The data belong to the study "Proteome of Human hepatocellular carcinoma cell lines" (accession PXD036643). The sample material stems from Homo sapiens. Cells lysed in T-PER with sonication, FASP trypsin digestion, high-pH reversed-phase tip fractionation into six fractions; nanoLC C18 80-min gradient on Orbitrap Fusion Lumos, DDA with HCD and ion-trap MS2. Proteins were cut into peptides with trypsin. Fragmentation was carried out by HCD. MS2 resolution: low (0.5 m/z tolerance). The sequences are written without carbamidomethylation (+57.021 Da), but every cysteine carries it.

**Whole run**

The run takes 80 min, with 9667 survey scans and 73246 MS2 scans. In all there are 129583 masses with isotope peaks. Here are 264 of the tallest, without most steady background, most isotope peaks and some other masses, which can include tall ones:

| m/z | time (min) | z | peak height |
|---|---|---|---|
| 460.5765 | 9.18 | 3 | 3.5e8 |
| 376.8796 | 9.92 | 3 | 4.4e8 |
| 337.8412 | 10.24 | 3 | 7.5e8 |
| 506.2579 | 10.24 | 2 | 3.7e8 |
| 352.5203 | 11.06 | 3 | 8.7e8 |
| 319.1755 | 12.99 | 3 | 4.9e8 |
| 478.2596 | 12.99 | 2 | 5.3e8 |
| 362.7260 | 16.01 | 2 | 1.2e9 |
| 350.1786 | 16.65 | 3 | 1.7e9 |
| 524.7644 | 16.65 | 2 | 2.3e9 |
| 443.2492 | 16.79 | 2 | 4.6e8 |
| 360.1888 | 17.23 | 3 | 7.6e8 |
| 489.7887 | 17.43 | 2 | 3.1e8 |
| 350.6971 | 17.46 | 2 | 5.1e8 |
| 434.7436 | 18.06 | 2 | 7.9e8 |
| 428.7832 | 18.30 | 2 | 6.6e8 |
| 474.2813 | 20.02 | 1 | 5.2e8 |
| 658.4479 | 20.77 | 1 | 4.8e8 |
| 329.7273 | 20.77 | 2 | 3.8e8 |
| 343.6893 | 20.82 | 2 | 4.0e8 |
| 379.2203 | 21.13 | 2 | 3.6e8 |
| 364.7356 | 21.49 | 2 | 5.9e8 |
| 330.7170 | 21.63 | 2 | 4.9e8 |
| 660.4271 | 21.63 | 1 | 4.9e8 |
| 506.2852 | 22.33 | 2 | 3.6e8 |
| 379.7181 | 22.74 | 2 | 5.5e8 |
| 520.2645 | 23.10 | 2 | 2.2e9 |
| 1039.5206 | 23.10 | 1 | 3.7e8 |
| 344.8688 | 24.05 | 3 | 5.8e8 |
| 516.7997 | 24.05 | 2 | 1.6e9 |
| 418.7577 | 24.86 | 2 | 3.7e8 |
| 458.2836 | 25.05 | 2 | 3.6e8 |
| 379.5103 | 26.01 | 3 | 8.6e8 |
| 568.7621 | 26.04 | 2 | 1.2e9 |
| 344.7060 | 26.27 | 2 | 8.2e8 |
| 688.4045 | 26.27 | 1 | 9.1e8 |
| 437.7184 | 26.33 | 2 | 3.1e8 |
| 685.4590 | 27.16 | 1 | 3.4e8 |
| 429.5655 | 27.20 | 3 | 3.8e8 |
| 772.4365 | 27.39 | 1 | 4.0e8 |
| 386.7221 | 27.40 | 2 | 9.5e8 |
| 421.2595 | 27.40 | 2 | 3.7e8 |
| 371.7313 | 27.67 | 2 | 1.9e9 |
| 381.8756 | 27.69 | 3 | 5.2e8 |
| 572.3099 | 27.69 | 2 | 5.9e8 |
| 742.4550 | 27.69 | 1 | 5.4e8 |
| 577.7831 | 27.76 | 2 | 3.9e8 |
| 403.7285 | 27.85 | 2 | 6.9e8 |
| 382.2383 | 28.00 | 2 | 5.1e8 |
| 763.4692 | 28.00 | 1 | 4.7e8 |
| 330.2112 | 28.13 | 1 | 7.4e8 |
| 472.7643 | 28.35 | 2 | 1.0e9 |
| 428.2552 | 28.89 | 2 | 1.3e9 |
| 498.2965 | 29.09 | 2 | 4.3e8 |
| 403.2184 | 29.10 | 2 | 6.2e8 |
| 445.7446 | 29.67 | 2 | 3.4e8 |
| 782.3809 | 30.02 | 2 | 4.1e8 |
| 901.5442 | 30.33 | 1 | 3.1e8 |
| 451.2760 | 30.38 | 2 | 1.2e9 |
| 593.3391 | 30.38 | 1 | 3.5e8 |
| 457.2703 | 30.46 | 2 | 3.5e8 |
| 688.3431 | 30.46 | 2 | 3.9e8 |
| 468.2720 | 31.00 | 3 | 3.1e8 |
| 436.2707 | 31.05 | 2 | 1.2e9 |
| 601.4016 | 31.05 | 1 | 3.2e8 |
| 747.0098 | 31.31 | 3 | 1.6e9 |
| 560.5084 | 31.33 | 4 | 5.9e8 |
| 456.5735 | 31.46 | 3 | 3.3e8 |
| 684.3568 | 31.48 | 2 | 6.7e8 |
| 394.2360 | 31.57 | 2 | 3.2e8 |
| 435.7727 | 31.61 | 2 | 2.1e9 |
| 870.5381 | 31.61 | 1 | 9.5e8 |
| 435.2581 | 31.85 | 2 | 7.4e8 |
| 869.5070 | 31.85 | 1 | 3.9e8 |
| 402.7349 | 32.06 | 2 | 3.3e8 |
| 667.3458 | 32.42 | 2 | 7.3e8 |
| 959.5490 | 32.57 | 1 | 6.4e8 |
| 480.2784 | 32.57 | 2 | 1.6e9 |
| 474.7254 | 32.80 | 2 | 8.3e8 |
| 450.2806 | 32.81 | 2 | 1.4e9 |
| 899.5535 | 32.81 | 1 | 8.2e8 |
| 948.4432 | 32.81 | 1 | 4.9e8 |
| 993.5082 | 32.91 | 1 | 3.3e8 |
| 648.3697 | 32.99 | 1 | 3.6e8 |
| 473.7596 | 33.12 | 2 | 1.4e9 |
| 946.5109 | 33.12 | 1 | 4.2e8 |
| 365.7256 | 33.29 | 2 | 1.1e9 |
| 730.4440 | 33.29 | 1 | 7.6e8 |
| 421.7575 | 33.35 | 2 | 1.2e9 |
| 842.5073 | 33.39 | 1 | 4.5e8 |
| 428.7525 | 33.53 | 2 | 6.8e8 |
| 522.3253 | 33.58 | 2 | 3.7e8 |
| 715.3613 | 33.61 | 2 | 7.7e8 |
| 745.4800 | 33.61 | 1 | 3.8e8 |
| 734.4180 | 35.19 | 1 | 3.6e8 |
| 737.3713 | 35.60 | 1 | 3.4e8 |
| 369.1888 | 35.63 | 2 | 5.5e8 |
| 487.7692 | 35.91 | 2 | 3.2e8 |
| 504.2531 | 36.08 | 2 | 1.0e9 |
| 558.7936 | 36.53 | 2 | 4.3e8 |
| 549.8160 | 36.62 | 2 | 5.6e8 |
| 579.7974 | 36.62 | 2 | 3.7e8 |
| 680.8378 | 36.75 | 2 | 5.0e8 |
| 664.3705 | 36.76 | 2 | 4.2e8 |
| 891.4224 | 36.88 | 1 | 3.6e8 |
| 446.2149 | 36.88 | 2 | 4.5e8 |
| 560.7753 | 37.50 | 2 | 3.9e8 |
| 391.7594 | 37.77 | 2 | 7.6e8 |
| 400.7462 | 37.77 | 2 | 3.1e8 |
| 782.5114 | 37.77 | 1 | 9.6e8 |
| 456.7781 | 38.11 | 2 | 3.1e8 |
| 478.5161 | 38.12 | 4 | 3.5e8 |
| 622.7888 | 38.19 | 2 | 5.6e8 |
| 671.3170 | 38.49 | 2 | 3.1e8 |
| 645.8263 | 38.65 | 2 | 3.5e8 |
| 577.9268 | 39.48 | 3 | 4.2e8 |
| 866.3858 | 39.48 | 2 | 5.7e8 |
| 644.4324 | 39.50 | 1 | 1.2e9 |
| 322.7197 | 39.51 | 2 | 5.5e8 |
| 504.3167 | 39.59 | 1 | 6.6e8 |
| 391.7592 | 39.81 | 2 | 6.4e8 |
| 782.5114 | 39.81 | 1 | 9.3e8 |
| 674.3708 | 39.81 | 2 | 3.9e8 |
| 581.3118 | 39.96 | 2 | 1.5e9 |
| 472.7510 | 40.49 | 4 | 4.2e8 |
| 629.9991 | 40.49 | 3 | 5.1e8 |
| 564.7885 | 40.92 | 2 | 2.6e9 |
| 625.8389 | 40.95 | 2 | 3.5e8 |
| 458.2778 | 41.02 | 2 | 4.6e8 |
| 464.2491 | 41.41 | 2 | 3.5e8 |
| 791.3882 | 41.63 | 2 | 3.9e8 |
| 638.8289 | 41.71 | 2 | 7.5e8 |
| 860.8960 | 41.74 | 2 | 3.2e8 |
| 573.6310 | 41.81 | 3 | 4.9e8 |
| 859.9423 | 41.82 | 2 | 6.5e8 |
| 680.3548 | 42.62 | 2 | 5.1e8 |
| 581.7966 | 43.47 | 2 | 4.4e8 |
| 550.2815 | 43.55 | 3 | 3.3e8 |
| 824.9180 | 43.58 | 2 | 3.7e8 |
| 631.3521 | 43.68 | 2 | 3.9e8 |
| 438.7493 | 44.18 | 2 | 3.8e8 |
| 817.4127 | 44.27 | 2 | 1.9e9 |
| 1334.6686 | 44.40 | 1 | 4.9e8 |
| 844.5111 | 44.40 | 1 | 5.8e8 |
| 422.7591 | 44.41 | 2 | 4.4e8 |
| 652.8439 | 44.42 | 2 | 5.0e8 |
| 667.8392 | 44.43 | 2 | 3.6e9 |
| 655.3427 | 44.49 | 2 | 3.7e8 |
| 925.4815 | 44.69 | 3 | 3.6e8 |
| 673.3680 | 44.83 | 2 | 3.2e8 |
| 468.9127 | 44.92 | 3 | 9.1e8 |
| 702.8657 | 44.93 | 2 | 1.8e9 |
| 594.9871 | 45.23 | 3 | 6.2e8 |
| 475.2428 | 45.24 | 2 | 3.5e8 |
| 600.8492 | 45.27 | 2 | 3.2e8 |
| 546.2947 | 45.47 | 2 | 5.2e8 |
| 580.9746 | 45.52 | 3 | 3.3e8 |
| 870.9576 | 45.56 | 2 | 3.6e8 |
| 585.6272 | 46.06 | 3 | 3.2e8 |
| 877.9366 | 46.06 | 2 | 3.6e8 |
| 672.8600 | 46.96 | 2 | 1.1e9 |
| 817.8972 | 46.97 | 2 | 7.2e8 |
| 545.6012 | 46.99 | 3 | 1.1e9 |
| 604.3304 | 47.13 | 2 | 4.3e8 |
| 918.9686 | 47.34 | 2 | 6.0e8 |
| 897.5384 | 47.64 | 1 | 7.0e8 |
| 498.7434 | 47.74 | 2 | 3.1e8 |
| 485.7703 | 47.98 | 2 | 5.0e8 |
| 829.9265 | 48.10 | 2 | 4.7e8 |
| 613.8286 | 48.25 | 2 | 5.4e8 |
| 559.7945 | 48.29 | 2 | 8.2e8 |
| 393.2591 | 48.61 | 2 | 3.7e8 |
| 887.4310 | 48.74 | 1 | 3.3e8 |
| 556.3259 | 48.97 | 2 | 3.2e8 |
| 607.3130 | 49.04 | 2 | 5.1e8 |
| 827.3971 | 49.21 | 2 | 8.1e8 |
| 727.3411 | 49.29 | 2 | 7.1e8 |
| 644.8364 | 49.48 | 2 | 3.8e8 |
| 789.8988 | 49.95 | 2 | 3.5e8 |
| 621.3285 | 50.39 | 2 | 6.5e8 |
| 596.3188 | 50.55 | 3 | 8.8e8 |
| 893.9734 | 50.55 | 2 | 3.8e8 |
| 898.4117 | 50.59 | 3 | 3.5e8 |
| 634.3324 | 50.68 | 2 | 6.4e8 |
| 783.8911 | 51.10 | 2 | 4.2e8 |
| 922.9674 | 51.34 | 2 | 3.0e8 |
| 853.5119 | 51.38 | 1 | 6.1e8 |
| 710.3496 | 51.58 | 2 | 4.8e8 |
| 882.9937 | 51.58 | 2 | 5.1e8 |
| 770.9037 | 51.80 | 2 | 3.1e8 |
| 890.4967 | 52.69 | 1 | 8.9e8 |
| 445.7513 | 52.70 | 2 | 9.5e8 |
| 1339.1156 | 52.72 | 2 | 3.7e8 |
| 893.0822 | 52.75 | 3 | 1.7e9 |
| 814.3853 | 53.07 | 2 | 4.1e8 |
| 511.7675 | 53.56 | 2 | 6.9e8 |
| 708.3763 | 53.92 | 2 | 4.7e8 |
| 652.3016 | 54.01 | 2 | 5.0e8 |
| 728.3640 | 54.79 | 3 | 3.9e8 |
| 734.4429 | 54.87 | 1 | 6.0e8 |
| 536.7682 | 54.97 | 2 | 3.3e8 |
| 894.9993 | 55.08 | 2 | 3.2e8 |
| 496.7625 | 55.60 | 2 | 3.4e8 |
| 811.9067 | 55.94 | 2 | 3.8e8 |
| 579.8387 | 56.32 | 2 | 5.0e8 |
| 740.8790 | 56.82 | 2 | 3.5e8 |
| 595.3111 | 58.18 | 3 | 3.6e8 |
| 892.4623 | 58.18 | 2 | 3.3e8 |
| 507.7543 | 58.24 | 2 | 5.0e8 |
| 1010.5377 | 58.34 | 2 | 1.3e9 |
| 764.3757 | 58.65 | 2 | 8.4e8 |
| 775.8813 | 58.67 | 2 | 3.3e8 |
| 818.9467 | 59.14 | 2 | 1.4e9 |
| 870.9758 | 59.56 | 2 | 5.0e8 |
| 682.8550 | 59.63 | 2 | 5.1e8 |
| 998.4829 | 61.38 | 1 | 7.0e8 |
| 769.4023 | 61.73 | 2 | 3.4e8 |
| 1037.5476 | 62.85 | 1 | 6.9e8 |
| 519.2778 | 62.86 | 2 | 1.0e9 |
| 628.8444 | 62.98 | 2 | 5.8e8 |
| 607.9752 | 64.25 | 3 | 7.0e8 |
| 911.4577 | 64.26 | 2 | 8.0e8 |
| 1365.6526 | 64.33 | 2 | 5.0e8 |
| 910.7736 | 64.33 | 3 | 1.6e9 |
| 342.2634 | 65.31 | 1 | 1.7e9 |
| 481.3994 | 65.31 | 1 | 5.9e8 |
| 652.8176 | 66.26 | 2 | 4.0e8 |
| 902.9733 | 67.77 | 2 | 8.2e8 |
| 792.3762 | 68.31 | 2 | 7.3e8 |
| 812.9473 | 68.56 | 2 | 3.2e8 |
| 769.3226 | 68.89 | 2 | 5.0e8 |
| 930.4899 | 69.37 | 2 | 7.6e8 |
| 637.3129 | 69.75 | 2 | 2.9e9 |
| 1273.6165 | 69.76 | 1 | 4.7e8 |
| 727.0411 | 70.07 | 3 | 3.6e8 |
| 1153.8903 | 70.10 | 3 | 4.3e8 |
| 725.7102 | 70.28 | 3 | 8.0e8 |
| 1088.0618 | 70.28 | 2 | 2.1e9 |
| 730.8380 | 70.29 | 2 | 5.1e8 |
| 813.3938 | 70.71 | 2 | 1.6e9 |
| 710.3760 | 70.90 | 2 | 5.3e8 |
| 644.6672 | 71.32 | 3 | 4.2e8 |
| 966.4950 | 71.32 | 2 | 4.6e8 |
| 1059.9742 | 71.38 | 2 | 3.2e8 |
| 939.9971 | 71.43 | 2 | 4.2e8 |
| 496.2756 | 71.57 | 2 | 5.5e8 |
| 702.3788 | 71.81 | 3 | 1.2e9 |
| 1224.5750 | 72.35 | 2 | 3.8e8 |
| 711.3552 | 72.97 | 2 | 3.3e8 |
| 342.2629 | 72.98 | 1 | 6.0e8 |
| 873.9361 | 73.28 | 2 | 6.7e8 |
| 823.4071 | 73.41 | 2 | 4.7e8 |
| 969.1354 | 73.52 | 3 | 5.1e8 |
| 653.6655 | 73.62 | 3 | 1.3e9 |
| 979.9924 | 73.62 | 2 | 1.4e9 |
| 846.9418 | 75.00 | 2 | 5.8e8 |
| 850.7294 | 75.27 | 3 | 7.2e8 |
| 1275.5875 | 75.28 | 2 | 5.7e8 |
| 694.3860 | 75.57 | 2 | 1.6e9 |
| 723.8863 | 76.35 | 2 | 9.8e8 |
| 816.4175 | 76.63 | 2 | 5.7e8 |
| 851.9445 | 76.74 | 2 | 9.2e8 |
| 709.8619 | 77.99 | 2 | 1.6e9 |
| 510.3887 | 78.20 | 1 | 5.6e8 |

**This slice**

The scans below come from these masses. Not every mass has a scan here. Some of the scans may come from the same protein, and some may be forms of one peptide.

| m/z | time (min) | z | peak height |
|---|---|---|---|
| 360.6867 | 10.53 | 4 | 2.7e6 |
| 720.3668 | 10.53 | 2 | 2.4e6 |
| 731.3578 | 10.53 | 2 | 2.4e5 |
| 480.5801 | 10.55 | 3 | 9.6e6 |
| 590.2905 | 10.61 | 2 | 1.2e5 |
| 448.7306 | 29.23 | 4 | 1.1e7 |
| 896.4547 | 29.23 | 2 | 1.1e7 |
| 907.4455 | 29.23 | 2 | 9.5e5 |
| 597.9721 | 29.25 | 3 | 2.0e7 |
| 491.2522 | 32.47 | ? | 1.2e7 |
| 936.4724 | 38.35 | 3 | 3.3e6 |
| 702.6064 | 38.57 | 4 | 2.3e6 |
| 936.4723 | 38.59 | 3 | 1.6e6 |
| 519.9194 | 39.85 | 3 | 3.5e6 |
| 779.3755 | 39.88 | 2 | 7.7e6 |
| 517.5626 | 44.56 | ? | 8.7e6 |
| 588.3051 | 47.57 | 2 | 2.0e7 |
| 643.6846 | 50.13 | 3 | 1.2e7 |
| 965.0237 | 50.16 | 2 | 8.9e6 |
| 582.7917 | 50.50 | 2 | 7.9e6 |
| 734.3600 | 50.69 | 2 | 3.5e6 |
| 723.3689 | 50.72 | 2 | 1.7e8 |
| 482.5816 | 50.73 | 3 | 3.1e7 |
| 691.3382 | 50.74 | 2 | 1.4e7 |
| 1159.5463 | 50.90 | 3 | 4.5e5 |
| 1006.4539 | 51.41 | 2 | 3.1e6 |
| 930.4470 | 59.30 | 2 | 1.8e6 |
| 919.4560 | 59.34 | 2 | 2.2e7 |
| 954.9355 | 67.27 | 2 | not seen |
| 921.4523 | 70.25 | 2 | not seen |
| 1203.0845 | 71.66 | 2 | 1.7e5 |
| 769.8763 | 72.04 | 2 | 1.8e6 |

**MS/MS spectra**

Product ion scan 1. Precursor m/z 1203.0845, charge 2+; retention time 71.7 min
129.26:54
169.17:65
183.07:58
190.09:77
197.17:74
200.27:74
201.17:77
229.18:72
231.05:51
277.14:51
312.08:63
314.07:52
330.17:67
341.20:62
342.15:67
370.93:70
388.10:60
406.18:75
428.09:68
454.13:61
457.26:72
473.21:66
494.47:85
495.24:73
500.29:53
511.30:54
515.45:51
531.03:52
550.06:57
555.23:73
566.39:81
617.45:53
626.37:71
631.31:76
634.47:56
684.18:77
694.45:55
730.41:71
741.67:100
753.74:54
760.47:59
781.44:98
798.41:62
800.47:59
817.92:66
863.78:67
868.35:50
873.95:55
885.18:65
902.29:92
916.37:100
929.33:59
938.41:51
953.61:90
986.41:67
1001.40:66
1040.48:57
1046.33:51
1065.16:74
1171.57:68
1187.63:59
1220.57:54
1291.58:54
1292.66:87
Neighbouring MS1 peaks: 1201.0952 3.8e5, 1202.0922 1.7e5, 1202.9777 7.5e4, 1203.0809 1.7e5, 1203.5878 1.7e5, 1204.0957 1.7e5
Candidate: DIGDQPVFEIPLSNVSQCTTGK, good, 90%
Source protein: FACT complex subunit SSRP1 (SSRP1, Q08945)
Identified fragments: 781.44 (y7) | 566.39 (y5) | 201.17 (a2) | 406.18 (y4) | 229.18 (b2) | 626.37 (b6) | 1001.40 (b9) | 694.45 (y6) | 1291.58 (y12) | 511.30 (b5-H2O)

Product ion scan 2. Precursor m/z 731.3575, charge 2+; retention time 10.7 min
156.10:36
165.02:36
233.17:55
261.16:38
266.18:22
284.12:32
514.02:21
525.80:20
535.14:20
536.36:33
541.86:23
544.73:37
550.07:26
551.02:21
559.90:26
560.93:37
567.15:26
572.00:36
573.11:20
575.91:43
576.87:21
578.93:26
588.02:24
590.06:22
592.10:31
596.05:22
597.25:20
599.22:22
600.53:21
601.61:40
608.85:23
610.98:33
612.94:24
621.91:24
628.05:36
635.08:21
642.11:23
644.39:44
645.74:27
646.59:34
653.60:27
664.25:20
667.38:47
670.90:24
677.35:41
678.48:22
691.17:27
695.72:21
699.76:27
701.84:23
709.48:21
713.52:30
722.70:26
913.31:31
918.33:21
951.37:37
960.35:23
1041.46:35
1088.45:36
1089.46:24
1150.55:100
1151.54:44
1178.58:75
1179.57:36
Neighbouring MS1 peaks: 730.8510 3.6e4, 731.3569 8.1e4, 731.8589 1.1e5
Candidate: LFIHNHEQHHK, carrying a sodium ion in place of a proton (+21.982 Da) at an undetermined site, good, 90%
Source protein: Procollagen-lysine,2-oxoglutarate 5-dioxygenase 1 (PLOD1, Q02809)
Identified fragments: 1178.58 (b9) | 233.17 (a2) | 601.61 (y9 2+) | 261.16 (b2) | 544.73 (y8 2+) | 951.37 (y7) | 1088.45 (y8) | 1179.57 (b9 13C) | 1041.46 (b8) | 284.12 (y2) | 913.31 (b7) | 1089.46 (y8 13C) | 266.18 (y2-H2O)

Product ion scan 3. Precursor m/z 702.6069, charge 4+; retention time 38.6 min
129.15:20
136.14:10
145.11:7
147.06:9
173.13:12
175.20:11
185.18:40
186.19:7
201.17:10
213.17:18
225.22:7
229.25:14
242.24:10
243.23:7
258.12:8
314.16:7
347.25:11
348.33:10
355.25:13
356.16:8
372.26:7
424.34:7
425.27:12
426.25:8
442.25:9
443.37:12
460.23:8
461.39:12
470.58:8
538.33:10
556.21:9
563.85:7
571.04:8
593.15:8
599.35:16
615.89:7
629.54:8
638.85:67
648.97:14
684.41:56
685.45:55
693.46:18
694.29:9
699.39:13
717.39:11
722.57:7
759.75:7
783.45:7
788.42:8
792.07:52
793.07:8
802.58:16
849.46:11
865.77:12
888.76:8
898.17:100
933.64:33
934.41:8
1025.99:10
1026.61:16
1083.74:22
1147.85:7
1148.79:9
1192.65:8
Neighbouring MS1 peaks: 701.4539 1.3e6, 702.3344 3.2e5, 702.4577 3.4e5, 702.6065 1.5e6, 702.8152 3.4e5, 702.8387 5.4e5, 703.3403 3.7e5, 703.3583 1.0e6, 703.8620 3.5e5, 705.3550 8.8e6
Candidate: IVTAQEN[Deamidated]GKAPDGQTVAGEVMGPQRPR, firm, 98%
Source protein: WD repeat-containing protein 44 (WDR44, Q5JSH3)
Identified fragments: 898.17 (y17 2+) | 684.41 (y20 3+) | 792.07 (y15 2+) | 185.18 (a2) | 933.64 (y18 2+) | 1083.74 (y21 2+) | 693.46 (y6-NH3) | 213.17 (b2) | 599.35 (y11 2+ or y17 3+) | 648.97 (y12 2+) | 699.39 (y13 2+) | 865.77 (y25 3+) | 175.20 (y1) | 849.46 (y16 2+) | 1025.99 (y20 2+) | 538.33 (y4-H2O) | 694.29 (y6-NH3 13C) | 556.21 (y4) | 314.16 (b3) | 563.85 (y10 2+)

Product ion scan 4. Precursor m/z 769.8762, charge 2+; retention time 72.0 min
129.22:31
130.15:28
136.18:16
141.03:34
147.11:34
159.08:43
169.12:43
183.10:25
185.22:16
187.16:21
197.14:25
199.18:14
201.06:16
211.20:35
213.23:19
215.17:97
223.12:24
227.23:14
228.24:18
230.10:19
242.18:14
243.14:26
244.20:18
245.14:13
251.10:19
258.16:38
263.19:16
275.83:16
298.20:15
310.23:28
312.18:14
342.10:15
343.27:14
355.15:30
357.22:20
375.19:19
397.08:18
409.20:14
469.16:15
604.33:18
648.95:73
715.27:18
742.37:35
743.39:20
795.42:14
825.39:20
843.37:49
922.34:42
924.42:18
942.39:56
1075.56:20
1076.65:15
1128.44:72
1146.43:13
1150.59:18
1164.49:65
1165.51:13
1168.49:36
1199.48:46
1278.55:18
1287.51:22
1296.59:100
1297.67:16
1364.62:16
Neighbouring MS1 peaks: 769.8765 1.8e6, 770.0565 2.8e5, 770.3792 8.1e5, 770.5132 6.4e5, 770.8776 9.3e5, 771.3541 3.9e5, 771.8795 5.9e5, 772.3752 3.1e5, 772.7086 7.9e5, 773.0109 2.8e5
Candidate: ELPAWVSFPDVEK and a sodium ion in place of a proton (+21.982 Da), position not fixed by the fragments, good, 90%
Source protein: Extended synaptotagmin-1 (ESYT1, Q9BSJ8)
Identified fragments: 1296.59 (y11) | 215.17 (a2) | 648.95 (y11 2+) | 1128.44 (y9) | 1164.49 (b10) | 942.39 (y8) | 843.37 (y7) | 1199.48 (y10) | 159.08 (immonium W) | 147.11 (y1) | 243.14 (b2) | 357.22 (y3-H2O) | 375.19 (y3) | 1278.55 (y11-H2O) | 924.42 (y8-H2O) | 1297.67 (y11 13C) | 1364.62 (a12) | 312.18 (a3) | 1146.43 (b10-H2O) | 1165.51 (b10 13C)

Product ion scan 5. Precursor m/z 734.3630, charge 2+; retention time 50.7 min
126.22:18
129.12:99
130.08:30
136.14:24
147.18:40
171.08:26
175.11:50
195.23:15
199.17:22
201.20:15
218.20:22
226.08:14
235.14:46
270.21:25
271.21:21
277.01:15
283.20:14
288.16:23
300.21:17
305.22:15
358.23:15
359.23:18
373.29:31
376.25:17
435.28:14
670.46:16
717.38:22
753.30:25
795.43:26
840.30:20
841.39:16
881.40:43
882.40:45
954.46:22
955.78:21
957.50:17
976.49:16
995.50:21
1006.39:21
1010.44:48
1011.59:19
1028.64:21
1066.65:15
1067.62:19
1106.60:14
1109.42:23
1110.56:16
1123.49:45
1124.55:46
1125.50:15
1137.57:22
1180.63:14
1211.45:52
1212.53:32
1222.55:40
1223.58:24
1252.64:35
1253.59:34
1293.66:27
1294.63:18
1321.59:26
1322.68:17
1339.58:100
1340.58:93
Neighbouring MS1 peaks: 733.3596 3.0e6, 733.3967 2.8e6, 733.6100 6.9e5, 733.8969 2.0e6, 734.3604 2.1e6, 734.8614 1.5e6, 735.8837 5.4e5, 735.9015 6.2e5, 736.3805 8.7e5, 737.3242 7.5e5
Candidate: no peptide assigned

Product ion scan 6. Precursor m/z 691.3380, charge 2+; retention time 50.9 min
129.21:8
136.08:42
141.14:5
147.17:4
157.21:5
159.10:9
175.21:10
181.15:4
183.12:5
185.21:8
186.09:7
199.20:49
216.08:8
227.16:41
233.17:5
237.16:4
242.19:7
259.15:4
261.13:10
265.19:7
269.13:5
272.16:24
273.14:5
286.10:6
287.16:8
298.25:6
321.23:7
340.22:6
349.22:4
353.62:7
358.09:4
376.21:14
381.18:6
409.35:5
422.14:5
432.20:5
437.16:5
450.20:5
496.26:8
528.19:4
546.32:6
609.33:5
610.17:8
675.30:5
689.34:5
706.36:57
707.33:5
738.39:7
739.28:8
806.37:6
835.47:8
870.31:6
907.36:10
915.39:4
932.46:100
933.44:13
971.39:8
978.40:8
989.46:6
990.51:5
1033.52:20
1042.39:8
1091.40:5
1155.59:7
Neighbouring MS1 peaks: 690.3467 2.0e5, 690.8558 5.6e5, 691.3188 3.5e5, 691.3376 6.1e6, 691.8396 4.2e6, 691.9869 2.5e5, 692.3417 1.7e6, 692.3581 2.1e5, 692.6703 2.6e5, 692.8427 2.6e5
Candidate: GGAYTPEPLSSFR, firm, 99%
Source protein: Transmembrane protein 164 (TMEM164, Q5U3C3)
Identified fragments: 932.46 (y8) | 706.36 (y6) | 136.08 (immonium Y) | 1033.52 (y9) | 933.44 (y8 13C) | 175.21 (y1) | 1042.39 (b11-H2O) | 835.47 (y7) | 496.26 (y4) | 186.09 (b3) | 321.23 (a4) | 432.20 (b5-H2O) | 609.33 (y5) | 689.34 (y6-NH3) | 157.21 (y1-H2O) | 450.20 (b5) | 707.33 (y6 13C) | 422.14 (a5) | 349.22 (b4) | 915.39 (y8-NH3)

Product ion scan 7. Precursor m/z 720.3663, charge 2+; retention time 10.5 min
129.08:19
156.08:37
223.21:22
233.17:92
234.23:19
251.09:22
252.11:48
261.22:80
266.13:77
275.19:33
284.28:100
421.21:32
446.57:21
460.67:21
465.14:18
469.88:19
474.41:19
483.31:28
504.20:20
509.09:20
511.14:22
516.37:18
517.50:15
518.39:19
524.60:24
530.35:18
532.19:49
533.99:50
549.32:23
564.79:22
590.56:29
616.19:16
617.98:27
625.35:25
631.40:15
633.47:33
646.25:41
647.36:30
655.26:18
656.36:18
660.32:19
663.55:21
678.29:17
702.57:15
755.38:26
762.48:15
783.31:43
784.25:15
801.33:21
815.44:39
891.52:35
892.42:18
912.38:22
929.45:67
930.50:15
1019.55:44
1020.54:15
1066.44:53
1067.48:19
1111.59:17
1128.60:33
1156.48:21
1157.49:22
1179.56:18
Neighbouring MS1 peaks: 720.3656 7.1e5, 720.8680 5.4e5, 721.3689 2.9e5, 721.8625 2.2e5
Compared with scan 2, this peptide measures about 21.98 Da lighter. The peaks in common include that scan's b2 and y2. Moved by the same mass: that scan's b7 to 891.52, b8 to 1019.55, b9 to 1156.48, y7 to 929.45, y8 to 1066.44.
Candidate: LFIHNHEQHHK, firm, 99%
Source protein: Procollagen-lysine,2-oxoglutarate 5-dioxygenase 1 (PLOD1, Q02809)
Identified fragments: 284.28 (y2) | 233.17 (a2) | 261.22 (b2) | 266.13 (y2-H2O) | 929.45 (y7) | 1066.44 (y8) | 533.99 (y8 2+) | 1019.55 (b8) | 815.44 (y6) | 891.52 (b7) | 421.21 (y3) | 590.56 (y9 2+) | 483.31 (a4) | 625.35 (b5) | 549.32 (y4) | 1156.48 (b9) | 660.32 (y5-H2O) | 129.08 (y1-H2O) | 1067.48 (y8 13C) | 1179.56 (y9) | 892.42 (b7 13C) | 678.29 (y5) | 762.48 (b6) | 930.50 (y7 13C) | 1020.54 (b8 13C)

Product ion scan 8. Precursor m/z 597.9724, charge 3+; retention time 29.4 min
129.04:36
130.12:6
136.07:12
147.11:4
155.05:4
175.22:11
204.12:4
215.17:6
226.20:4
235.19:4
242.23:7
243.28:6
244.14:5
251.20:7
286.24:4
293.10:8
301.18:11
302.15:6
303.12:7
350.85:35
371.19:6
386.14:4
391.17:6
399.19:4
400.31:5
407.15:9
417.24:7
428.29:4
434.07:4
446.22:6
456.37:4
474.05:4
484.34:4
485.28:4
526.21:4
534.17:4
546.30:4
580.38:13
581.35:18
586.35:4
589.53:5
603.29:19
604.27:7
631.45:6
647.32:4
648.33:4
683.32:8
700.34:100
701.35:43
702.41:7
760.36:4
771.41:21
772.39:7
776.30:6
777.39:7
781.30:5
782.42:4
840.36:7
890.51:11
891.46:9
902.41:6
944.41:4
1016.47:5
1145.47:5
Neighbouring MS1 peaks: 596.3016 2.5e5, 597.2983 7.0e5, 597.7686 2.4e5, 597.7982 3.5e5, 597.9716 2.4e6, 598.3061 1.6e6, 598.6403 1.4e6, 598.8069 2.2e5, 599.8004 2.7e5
Candidate: LKEIYENMAPGENKR, firm, 99%
Source protein: 26S proteasome non-ATPase regulatory subunit 2 (PSMD2, Q13200)
Identified fragments: 700.34 (y6) | 701.35 (y6 13C) | 350.85 (y6 2+) | 771.41 (y7) | 603.29 (y5) | 136.07 (immonium Y) | 175.22 (y1) | 890.51 (b7) | 683.32 (y6-NH3) | 772.39 (y7 13C) | 604.27 (y5 13C) | 417.24 (y3) | 303.12 (y2) | 242.23 (b2) | 902.41 (y8) | 371.19 (b3) | 1016.47 (y9) | 1145.47 (y10) | 647.32 (b5) | 546.30 (y4) | 399.19 (y3-H2O) | 484.34 (b4) | 386.14 (y7 2+)

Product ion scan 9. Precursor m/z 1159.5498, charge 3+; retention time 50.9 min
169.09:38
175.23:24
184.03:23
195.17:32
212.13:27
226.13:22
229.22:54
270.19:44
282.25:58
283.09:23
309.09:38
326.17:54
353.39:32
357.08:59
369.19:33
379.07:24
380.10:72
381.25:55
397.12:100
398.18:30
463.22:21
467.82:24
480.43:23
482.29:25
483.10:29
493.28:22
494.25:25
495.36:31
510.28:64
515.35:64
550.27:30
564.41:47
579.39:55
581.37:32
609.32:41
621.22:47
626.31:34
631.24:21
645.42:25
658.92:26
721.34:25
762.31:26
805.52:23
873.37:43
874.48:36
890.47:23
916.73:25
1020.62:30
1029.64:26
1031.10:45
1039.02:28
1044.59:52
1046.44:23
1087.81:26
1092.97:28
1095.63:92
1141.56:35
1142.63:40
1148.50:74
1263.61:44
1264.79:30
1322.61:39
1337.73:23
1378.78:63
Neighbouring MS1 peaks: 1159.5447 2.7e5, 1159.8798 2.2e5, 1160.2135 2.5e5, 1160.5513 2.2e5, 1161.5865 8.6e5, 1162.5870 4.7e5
Candidate: NNPAIVIIGNNGQIHYDHQN[Deamidated]DGASQALASCQR, fair, 65%; or NNPAIVIIGNN[Deamidated]GQIHYDHQNDGASQALASCQR, speculative, 15%; or NNPAIVIIGNNGQIHYDHQNDGASQALASCQR with an M+1 precursor, speculative, 5%; or another sequence or form, speculative, 15%
Source protein: Protein ERGIC-53 (LMAN1, P49257)
Identified fragments, assuming the first: 397.12 (b4) | 1148.50 (y11) | 510.28 (b5) | 229.22 (b2) | 326.17 (b3) | 621.22 (y5) | 1263.61 (y12) | 609.32 (b6) | 1020.62 (y9) | 398.18 (b4 13C) | 1264.79 (y12 13C) | 550.27 (y4) | 212.13 (b2-NH3) | 482.29 (a5) | 379.07 (b4-H2O) | 175.23 (y1) | 805.52 (y7) | 493.28 (b5-NH3) | 463.22 (y3)

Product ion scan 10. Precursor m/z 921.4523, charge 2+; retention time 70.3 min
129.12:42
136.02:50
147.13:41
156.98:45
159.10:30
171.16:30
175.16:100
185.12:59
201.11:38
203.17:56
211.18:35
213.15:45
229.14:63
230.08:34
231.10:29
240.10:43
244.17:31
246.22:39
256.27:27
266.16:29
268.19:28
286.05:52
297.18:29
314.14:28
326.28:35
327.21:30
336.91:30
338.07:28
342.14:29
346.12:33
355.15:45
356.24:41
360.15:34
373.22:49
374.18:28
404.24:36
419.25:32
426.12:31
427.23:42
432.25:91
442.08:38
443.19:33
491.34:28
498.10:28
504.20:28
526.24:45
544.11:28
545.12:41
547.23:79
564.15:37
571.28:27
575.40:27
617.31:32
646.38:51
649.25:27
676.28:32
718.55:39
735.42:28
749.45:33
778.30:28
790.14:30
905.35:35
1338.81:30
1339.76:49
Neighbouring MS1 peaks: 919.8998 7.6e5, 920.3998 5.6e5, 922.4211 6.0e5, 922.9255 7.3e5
Candidate: no reliable match

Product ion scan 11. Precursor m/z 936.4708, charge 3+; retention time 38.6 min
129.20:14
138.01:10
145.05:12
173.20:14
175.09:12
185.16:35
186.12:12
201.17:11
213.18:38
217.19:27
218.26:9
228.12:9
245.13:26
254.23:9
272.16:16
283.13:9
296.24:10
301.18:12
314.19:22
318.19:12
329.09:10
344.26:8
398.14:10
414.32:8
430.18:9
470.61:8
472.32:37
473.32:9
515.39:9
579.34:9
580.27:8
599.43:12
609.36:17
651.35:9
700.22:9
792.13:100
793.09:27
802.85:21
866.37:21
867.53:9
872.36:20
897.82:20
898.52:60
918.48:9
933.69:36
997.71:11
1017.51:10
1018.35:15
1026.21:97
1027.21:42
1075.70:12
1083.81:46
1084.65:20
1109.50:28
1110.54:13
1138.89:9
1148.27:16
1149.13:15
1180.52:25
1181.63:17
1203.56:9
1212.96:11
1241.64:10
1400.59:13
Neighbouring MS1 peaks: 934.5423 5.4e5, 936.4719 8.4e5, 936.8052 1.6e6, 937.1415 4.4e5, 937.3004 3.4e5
The same neutral mass as scan 3, in a different charge state and at about the same time. The peaks in common include scan 3's b2, b3, y1, y15 2+, y17 2+, y18 2+, y20 2+ and y21 2+.
Candidate: IVTAQEN[Deamidated]GKAPDGQTVAGEVMGPQRPR, good, 95%
Source protein: WD repeat-containing protein 44 (WDR44, Q5JSH3)
Identified fragments: 792.13 (y15 2+) | 1026.21 (y20 2+) | 1083.81 (y21 2+) | 213.18 (b2) | 933.69 (y18 2+) | 185.16 (a2) | 1109.50 (y10-NH3) | 1180.52 (y11-NH3) | 314.19 (b3) | 897.82 (y17 2+) | 1181.63 (y11-NH3 13C) | 272.16 (y2) | 1148.27 (y22 2+) | 599.43 (y11 2+ or y17 3+) | 175.09 (y1) | 997.71 (y19 2+) | 296.24 (b3-H2O) | 254.23 (y2-H2O)

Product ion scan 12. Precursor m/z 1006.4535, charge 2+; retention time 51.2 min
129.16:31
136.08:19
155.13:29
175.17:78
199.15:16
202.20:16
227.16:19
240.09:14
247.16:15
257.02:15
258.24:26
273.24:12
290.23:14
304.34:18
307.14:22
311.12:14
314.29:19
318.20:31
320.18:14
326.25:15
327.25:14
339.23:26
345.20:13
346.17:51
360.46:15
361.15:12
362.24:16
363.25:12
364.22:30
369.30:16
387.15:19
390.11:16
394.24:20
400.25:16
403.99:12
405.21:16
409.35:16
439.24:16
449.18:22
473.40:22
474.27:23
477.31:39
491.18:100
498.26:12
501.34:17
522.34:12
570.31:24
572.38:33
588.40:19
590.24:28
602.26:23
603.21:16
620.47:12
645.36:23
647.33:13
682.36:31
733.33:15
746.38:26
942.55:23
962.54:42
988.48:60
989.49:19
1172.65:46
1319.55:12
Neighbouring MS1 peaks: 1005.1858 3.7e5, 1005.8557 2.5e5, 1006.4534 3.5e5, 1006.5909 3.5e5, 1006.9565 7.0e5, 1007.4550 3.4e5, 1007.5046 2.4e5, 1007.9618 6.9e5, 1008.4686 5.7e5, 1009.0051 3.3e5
Candidate: SNPGYSSFPSPTGLEPSCK, firm, 99%
Source protein: E3 ubiquitin-protein ligase rififylin (RFFL, Q8WZ73)
Identified fragments: 491.18 (y4) | 988.48 (y9) | 1172.65 (y11) | 129.16 (y1-H2O) | 339.23 (b4-NH3) | 474.27 (y4-NH3) | 602.26 (y5-H2O) | 307.14 (y2) | 394.24 (y3) | 588.40 (b6-H2O) | 136.08 (immonium Y) | 989.49 (y9 13C) | 501.34 (b5-H2O) | 202.20 (b2) | 733.33 (y6) | 1319.55 (y12) | 620.47 (y5)

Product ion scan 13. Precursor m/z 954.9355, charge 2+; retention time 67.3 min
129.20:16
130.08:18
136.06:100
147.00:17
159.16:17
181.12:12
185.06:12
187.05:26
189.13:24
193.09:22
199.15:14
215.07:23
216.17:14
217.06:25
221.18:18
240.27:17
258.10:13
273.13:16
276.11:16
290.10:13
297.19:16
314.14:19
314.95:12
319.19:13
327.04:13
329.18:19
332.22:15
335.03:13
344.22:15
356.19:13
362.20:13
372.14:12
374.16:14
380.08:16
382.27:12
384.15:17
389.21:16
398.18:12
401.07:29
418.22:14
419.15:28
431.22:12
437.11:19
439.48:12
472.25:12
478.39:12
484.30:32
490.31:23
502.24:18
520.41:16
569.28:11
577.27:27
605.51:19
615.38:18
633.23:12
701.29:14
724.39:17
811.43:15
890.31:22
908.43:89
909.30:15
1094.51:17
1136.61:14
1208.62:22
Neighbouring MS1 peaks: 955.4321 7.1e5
Candidate: SEYGYQSWPSFSTLEK, firm, 99%
Source protein: Beta-mannosidase (MANBA, O00462)
Identified fragments: 136.06 (immonium Y) | 908.43 (y8) | 419.15 (b4-H2O) | 577.27 (y5) | 217.06 (b2) | 189.13 (a2) | 490.31 (y4) | 437.11 (b4) | 130.08 (y1-NH3) | 147.00 (y1) | 159.16 (immonium W) | 724.39 (y6) | 1094.51 (y9) | 276.11 (y2) | 389.21 (y3) | 380.08 (b3) | 811.43 (y7) | 909.30 (y8 13C) | 258.10 (y2-H2O) | 472.25 (y4-H2O) | 372.14 (y3-NH3)

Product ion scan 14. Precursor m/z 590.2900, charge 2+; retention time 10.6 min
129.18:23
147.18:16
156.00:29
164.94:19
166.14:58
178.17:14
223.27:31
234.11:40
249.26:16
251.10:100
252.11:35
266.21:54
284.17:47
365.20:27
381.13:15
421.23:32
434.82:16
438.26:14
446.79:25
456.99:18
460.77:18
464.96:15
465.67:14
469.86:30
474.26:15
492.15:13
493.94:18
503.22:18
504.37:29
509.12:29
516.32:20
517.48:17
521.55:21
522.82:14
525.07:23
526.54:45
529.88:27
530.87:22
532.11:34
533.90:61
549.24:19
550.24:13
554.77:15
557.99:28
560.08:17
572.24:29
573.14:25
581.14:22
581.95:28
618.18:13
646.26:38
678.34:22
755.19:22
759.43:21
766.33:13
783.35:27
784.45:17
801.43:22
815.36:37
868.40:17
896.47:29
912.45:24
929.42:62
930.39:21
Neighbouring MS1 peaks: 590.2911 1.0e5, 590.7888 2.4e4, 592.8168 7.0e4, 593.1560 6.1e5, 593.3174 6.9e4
Against scan 7, this peptide measures about 260.15 Da lighter. The peaks in common include scan 7's y2, y3, y4, y5, y6, y7 and y8 2+. Moved by the same mass: scan 7's b5 to 365.20 (b3 here), b8 to 759.43 (b6 here), b9 to 896.47 (b7 here).
Candidate: IHNHEQHHK, firm, 99%
Source protein: Procollagen-lysine,2-oxoglutarate 5-dioxygenase 1 (PLOD1, Q02809)
Identified fragments: 251.10 (b2) | 929.42 (y7) | 533.90 (y8 2+) | 266.21 (y2-H2O) | 284.17 (y2) | 815.36 (y6) | 421.23 (y3) | 223.27 (a2) | 896.47 (b7) | 365.20 (b3) | 912.45 (y7-NH3) | 581.14 (precursor-H2O 2+) | 678.34 (y5) | 759.43 (b6) | 930.39 (y7 13C) | 549.24 (y4) | 147.18 (y1) | 474.26 (a4)

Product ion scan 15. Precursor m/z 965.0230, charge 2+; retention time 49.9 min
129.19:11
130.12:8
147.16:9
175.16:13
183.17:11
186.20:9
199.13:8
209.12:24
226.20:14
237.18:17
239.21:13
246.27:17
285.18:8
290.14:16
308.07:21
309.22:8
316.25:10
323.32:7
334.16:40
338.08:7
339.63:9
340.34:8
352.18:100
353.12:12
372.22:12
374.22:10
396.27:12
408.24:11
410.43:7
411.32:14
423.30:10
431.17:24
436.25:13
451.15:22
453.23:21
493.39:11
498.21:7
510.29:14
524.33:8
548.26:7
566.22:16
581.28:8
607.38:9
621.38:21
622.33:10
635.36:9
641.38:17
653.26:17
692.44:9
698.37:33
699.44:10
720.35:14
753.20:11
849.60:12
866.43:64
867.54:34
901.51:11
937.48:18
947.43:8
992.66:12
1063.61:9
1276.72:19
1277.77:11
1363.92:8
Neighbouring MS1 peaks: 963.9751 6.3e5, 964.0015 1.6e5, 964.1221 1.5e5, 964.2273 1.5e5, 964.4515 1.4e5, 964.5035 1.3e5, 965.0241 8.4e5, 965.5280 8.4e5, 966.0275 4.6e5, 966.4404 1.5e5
Candidate: LTHVDSPLEAPAGPLGQVK, firm, 99%
Source protein: Extended synaptotagmin-1 (ESYT1, Q9BSJ8)
Identified fragments: 352.18 (b3) | 866.43 (y9) | 334.16 (b3-H2O) | 867.54 (y9 13C) | 698.37 (y7) | 431.17 (y4) | 451.15 (b4) | 1276.72 (y13) | 937.48 (y10) | 653.26 (b6) | 641.38 (y6) | 246.27 (y2) | 566.22 (b5) | 353.12 (b3 13C) | 1277.77 (y13 13C) | 423.30 (a4) | 699.44 (y7 13C) | 374.22 (y3) | 1063.61 (b10) | 147.16 (y1) | 581.28 (y12-H2O 2+ or b11 2+) | 548.26 (b5-H2O)

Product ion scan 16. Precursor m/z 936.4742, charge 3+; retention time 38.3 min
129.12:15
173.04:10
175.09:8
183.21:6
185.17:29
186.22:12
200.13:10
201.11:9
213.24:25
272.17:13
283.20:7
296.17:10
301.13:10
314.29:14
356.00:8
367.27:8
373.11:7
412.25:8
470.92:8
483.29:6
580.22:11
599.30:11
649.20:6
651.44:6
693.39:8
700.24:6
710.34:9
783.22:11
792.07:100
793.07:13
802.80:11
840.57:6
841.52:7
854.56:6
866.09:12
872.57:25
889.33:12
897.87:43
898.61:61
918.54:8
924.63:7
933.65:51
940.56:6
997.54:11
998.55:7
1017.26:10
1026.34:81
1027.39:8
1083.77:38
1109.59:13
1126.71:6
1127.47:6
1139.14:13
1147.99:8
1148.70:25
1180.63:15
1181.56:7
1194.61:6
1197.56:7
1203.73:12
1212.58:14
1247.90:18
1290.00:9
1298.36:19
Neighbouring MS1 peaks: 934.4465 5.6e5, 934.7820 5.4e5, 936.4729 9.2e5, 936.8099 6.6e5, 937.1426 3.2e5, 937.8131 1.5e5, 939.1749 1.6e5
The same neutral mass as scan 3, in a different charge state and at about the same time. The peaks in common include that scan's y1, y12 2+, y15 2+, y17 2+, y18 2+, y20 2+, y21 2+ and y25 3+.
Candidate: IVTAQEN[Deamidated]GKAPDGQTVAGEVMGPQRPR, firm, 98%
Source protein: WD repeat-containing protein 44 (WDR44, Q5JSH3)
Identified fragments: 792.07 (y15 2+) | 1026.34 (y20 2+) | 933.65 (y18 2+) | 897.87 (y17 2+) | 1083.77 (y21 2+) | 185.17 (a2) | 213.24 (b2) | 1298.36 (y25 2+) | 1247.90 (y24 2+) | 1180.63 (y11-NH3) | 314.29 (b3) | 1212.58 (y23 2+) | 1139.14 (y22-H2O 2+) | 272.17 (y2) | 1109.59 (y10-NH3) | 866.09 (y25 3+) | 997.54 (y19 2+) | 599.30 (y17 3+ or y11 2+) | 1017.26 (y20-H2O 2+) | 296.17 (b3-H2O) | 710.34 (y6) | 356.00 (y6 2+) | 1147.99 (y22 2+) | 693.39 (y6-NH3) | 175.09 (y1) | 367.27 (b4-H2O) | 470.92 (y8 2+) | 1197.56 (y11) | 1181.56 (y11-NH3 13C) | 940.56 (y8) | 649.20 (y12 2+)

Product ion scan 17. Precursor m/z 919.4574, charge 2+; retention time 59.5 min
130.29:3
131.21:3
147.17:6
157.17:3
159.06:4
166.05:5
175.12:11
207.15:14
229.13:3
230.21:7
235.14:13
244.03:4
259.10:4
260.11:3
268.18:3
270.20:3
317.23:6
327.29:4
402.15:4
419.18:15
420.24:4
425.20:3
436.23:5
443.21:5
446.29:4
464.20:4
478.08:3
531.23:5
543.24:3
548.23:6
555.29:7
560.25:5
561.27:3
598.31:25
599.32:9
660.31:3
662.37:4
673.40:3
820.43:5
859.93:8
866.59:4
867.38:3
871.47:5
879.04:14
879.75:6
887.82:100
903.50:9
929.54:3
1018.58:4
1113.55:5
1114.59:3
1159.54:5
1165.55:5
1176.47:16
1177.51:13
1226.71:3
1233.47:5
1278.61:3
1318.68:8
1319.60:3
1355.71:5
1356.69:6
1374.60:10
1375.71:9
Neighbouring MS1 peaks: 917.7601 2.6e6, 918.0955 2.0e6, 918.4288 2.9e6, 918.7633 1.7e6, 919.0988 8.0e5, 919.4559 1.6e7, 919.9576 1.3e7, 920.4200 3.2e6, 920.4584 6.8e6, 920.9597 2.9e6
Candidate: SAAPHPGDIGDFINEGLK, firm, 99%
Source protein: Cadherin-2 (CDH2, P19022)
Identified fragments: 1374.60 (y13 or b14-H2O) | 903.50 (b10) | 230.21 (b3) | 1356.69 (y13-H2O) | 147.17 (y1) | 317.23 (y3) | 560.25 (y5) | 820.43 (y7) | 436.23 (a5) | 1165.55 (b12) | 1018.58 (b11) | 464.20 (b5) | 327.29 (b4) | 159.06 (b2) | 1278.61 (b13) | 673.40 (y6)

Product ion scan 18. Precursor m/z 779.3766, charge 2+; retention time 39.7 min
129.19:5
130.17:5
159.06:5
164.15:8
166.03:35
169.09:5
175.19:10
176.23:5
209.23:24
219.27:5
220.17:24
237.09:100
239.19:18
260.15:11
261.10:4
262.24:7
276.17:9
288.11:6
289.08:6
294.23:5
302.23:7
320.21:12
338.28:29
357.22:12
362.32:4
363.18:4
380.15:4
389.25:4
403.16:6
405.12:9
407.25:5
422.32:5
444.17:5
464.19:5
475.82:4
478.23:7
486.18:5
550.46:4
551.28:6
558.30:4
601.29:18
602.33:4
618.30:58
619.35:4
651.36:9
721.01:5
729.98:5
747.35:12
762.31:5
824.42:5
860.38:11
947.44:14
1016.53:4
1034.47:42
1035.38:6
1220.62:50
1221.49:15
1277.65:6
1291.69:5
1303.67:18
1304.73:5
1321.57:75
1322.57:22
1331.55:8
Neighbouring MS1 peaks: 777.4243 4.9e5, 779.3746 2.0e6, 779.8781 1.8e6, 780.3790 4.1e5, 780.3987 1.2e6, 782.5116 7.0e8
Candidate: VHTWSSLEPVCSR, firm, 99%
Source protein: Beta-mannosidase (MANBA, O00462)
Identified fragments: 237.09 (b2) | 1321.57 (y11) | 618.30 (y5) | 1220.62 (y10) | 1034.47 (y9) | 338.28 (b3) | 209.23 (a2) | 1322.57 (y11 13C) | 1303.67 (y11-H2O) | 601.29 (y5-NH3) | 1221.49 (y10 13C) | 947.44 (y8) | 747.35 (y6) | 320.21 (b3-H2O) | 860.38 (y7) | 175.19 (y1) | 405.12 (y3-NH3) | 262.24 (y2) | 1035.38 (y9 13C) | 159.06 (immonium W) | 729.98 (y12 2+) | 1304.73 (y11-H2O 13C) | 619.35 (y5 13C) | 1016.53 (y9-H2O) | 602.33 (y5-NH3 13C)

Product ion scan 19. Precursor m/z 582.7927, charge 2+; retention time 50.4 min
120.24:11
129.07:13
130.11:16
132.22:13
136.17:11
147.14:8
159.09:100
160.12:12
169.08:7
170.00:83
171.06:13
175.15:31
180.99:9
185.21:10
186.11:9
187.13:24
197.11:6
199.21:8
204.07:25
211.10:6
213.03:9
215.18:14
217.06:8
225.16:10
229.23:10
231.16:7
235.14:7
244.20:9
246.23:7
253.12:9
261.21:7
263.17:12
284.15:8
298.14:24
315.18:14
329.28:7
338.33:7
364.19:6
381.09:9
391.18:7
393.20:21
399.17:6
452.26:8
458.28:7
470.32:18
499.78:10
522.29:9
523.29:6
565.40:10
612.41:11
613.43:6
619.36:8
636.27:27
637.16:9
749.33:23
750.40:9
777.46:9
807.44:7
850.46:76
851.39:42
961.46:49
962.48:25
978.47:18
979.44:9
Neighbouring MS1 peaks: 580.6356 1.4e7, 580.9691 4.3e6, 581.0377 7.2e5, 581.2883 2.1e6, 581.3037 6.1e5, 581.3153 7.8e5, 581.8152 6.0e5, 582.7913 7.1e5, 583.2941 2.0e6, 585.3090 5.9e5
Candidate: WQTLNEFAR, firm, 99%
Source protein: SEC23-interacting protein (SEC23IP, Q9Y6Y8)
Identified fragments: 850.46 (y7) | 961.46 (y8-NH3) | 851.39 (y7 13C) | 175.15 (y1) | 636.27 (y5) | 962.48 (y8-NH3 13C) | 298.14 (b2-NH3) | 749.33 (y6) | 393.20 (y3) | 978.47 (y8) | 315.18 (b2) | 750.40 (y6 13C) | 979.44 (y8 13C) | 637.16 (y5 13C) | 522.29 (y4) | 246.23 (y2) | 399.17 (b3-NH3)

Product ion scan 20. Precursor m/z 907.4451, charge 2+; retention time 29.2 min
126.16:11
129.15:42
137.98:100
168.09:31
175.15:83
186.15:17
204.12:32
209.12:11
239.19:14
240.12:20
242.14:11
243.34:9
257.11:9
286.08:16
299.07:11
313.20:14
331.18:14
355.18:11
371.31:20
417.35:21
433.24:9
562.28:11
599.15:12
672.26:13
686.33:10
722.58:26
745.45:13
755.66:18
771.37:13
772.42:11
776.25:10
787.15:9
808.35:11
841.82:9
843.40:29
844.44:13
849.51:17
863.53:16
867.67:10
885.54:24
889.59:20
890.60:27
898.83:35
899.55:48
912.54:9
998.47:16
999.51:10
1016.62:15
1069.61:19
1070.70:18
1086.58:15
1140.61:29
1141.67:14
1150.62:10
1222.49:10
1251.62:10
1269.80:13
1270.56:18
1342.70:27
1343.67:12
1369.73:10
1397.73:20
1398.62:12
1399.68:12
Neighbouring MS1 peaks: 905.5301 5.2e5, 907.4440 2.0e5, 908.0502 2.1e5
Compared with scan 8, the neutral mass is about 21.98 Da heavier. Shared peaks include scan 8's b2, b3, y1, y3, y7 and y9. Shifted by that mass: scan 8's b7 to 912.54.
Candidate: LKEIYENMAPGENKR with a sodium ion in place of a proton (+21.982 Da); the site is not settled, good, 85%; or another sequence or form, speculative, 15%
Source protein: 26S proteasome non-ATPase regulatory subunit 2 (PSMD2, Q13200)
Identified fragments: 175.15 (y1) | 898.83 (precursor-H2O 2+) | 722.58 (y12 2+) | 885.54 (y8-NH3) | 417.35 (y3) | 1397.73 (b12) | 371.31 (b3) | 998.47 (y9-H2O) | 1016.62 (y9) | 771.37 (y7) | 1398.62 (b12 13C) | 242.14 (b2) | 999.51 (y9-H2O 13C) | 1251.62 (b11-NH3) | 1150.62 (y10-NH3) | 787.15 (y13 2+) | 912.54 (b7)

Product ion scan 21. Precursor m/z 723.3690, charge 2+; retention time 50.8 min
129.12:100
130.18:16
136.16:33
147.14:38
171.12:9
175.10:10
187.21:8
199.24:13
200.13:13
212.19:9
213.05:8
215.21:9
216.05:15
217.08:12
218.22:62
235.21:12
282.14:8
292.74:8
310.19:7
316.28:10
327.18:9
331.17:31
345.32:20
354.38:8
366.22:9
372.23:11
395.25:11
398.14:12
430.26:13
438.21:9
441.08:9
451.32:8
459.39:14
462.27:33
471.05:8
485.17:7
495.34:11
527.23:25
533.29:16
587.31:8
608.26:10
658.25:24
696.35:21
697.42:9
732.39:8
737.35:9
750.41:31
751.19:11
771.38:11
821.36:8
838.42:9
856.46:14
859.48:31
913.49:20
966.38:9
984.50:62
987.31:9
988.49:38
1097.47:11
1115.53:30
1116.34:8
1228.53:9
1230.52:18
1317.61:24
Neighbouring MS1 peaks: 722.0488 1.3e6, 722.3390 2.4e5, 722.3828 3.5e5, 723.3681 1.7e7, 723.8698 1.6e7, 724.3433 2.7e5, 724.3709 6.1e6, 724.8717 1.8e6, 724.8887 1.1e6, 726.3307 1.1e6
Candidate: KSEIEYYAMLAK, firm, 99%
Source protein: Large ribosomal subunit protein eL30 (RPL30, P62888)
Identified fragments: 129.12 (y1-H2O) | 984.50 (b8) | 218.22 (y2) | 147.14 (y1) | 988.49 (y8) | 136.16 (immonium Y) | 462.27 (y4) | 331.17 (y3) | 859.48 (y7) | 750.41 (b6) | 1115.53 (b9) | 1317.61 (y11) | 696.35 (y6) | 913.49 (b7) | 345.32 (b3) | 1230.52 (y10) | 533.29 (y5) | 216.05 (b2) | 430.26 (a4 or y7 2+) | 200.13 (y2-H2O) | 199.24 (b2-NH3) | 1097.47 (b9-H2O) | 1228.53 (b10) | 327.18 (b3-H2O) | 966.38 (b8-H2O) | 697.42 (y6 13C) | 1116.34 (b9 13C) | 732.39 (b6-H2O) | 587.31 (b5)

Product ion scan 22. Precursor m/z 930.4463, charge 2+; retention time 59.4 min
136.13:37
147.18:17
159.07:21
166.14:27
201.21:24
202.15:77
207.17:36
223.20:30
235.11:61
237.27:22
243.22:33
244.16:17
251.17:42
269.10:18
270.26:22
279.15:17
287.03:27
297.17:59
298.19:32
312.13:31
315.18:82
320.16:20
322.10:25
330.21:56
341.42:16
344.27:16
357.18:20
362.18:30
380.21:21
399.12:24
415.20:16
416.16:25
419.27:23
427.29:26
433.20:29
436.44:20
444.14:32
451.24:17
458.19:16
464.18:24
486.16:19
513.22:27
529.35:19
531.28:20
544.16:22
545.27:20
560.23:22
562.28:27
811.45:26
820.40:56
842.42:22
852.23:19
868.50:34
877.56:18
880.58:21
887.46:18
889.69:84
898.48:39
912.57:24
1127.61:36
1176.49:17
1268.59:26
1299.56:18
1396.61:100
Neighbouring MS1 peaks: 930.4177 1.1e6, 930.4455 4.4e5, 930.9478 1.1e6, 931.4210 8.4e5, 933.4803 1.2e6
Candidate: SAAPHPGDIGDFINEGLK + a sodium ion in place of a proton (+21.982 Da) (site open), tentative, 40%; or another sequence or form, tentative, 60%
Source protein: Cadherin-2 (CDH2, P19022), if the peptide is right
Identified fragments: 1396.61 (y13) | 202.15 (a3) | 820.40 (y7) | 1127.61 (y10) | 464.18 (b5) | 560.23 (y5) | 159.07 (b2) | 1299.56 (y12) | 147.18 (y1)

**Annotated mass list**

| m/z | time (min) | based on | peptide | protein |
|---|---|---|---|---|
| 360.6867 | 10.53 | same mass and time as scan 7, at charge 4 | LFIHNHEQHHK | PLOD1 |
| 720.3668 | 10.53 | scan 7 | LFIHNHEQHHK | PLOD1 |
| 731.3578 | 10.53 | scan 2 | LFIHNHEQHHK plus a sodium ion in place of a proton (+21.982 Da), site not determined | PLOD1 |
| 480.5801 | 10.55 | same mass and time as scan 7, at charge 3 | LFIHNHEQHHK | PLOD1 |
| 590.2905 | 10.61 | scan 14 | IHNHEQHHK | PLOD1 |
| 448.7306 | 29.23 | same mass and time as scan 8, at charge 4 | LKEIYENMAPGENKR | PSMD2 |
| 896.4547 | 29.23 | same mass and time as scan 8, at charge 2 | LKEIYENMAPGENKR | PSMD2 |
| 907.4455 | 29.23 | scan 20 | LKEIYENMAPGENKR + a sodium ion in place of a proton (+21.982 Da) (site open) | PSMD2 |
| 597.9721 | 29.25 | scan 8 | LKEIYENMAPGENKR | PSMD2 |
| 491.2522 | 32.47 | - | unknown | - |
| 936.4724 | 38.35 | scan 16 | IVTAQEN[Deamidated]GKAPDGQTVAGEVMGPQRPR | WDR44 |
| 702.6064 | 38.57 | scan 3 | IVTAQEN[Deamidated]GKAPDGQTVAGEVMGPQRPR | WDR44 |
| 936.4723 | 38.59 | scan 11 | IVTAQEN[Deamidated]GKAPDGQTVAGEVMGPQRPR | WDR44 |
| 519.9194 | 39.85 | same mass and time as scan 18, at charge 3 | VHTWSSLEPVCSR | MANBA |
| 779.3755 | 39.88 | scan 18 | VHTWSSLEPVCSR | MANBA |
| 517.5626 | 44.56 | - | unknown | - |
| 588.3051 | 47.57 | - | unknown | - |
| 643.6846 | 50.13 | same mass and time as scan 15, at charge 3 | LTHVDSPLEAPAGPLGQVK | ESYT1 |
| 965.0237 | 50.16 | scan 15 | LTHVDSPLEAPAGPLGQVK | ESYT1 |
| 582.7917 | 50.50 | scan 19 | WQTLNEFAR | SEC23IP |
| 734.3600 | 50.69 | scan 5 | unknown | - |
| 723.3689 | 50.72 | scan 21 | KSEIEYYAMLAK | RPL30 |
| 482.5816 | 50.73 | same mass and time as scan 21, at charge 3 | KSEIEYYAMLAK | RPL30 |
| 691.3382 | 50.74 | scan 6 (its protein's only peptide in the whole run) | GGAYTPEPLSSFR | TMEM164 (rests on one peptide) |
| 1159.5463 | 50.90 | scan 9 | NNPAIVIIGNNGQIHYDHQN[Deamidated]DGASQALASCQR (modification uncertain) | LMAN1 |
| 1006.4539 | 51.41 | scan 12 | SNPGYSSFPSPTGLEPSCK | RFFL |
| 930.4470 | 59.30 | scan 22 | SAAPHPGDIGDFINEGLK and a sodium ion in place of a proton (+21.982 Da), position not fixed by the fragments (only a guess) | CDH2, if the peptide is right |
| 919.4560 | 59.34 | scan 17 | SAAPHPGDIGDFINEGLK | CDH2 |
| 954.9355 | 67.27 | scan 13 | SEYGYQSWPSFSTLEK | MANBA |
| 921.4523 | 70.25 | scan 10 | unknown | - |
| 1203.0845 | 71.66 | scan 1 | DIGDQPVFEIPLSNVSQCTTGK | SSRP1 |
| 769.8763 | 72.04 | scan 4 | ELPAWVSFPDVEK with a sodium ion in place of a proton (+21.982 Da) (unlocalised) | ESYT1 |

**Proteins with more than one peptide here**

- Scans 2, 7 and 14: 2 peptides of Procollagen-lysine,2-oxoglutarate 5-dioxygenase 1 (PLOD1, Q02809). These scans cover residues 320-330 of its 727 residues.
- Scans 4 and 15: 2 peptides of Extended synaptotagmin-1 (ESYT1, Q9BSJ8). These scans cover residues 126-138 and 958-976 of its 1104 residues.
- Scans 13 and 18: 2 peptides of Beta-mannosidase (MANBA, O00462). These scans cover residues 553-568 and 722-734 of its 879 residues.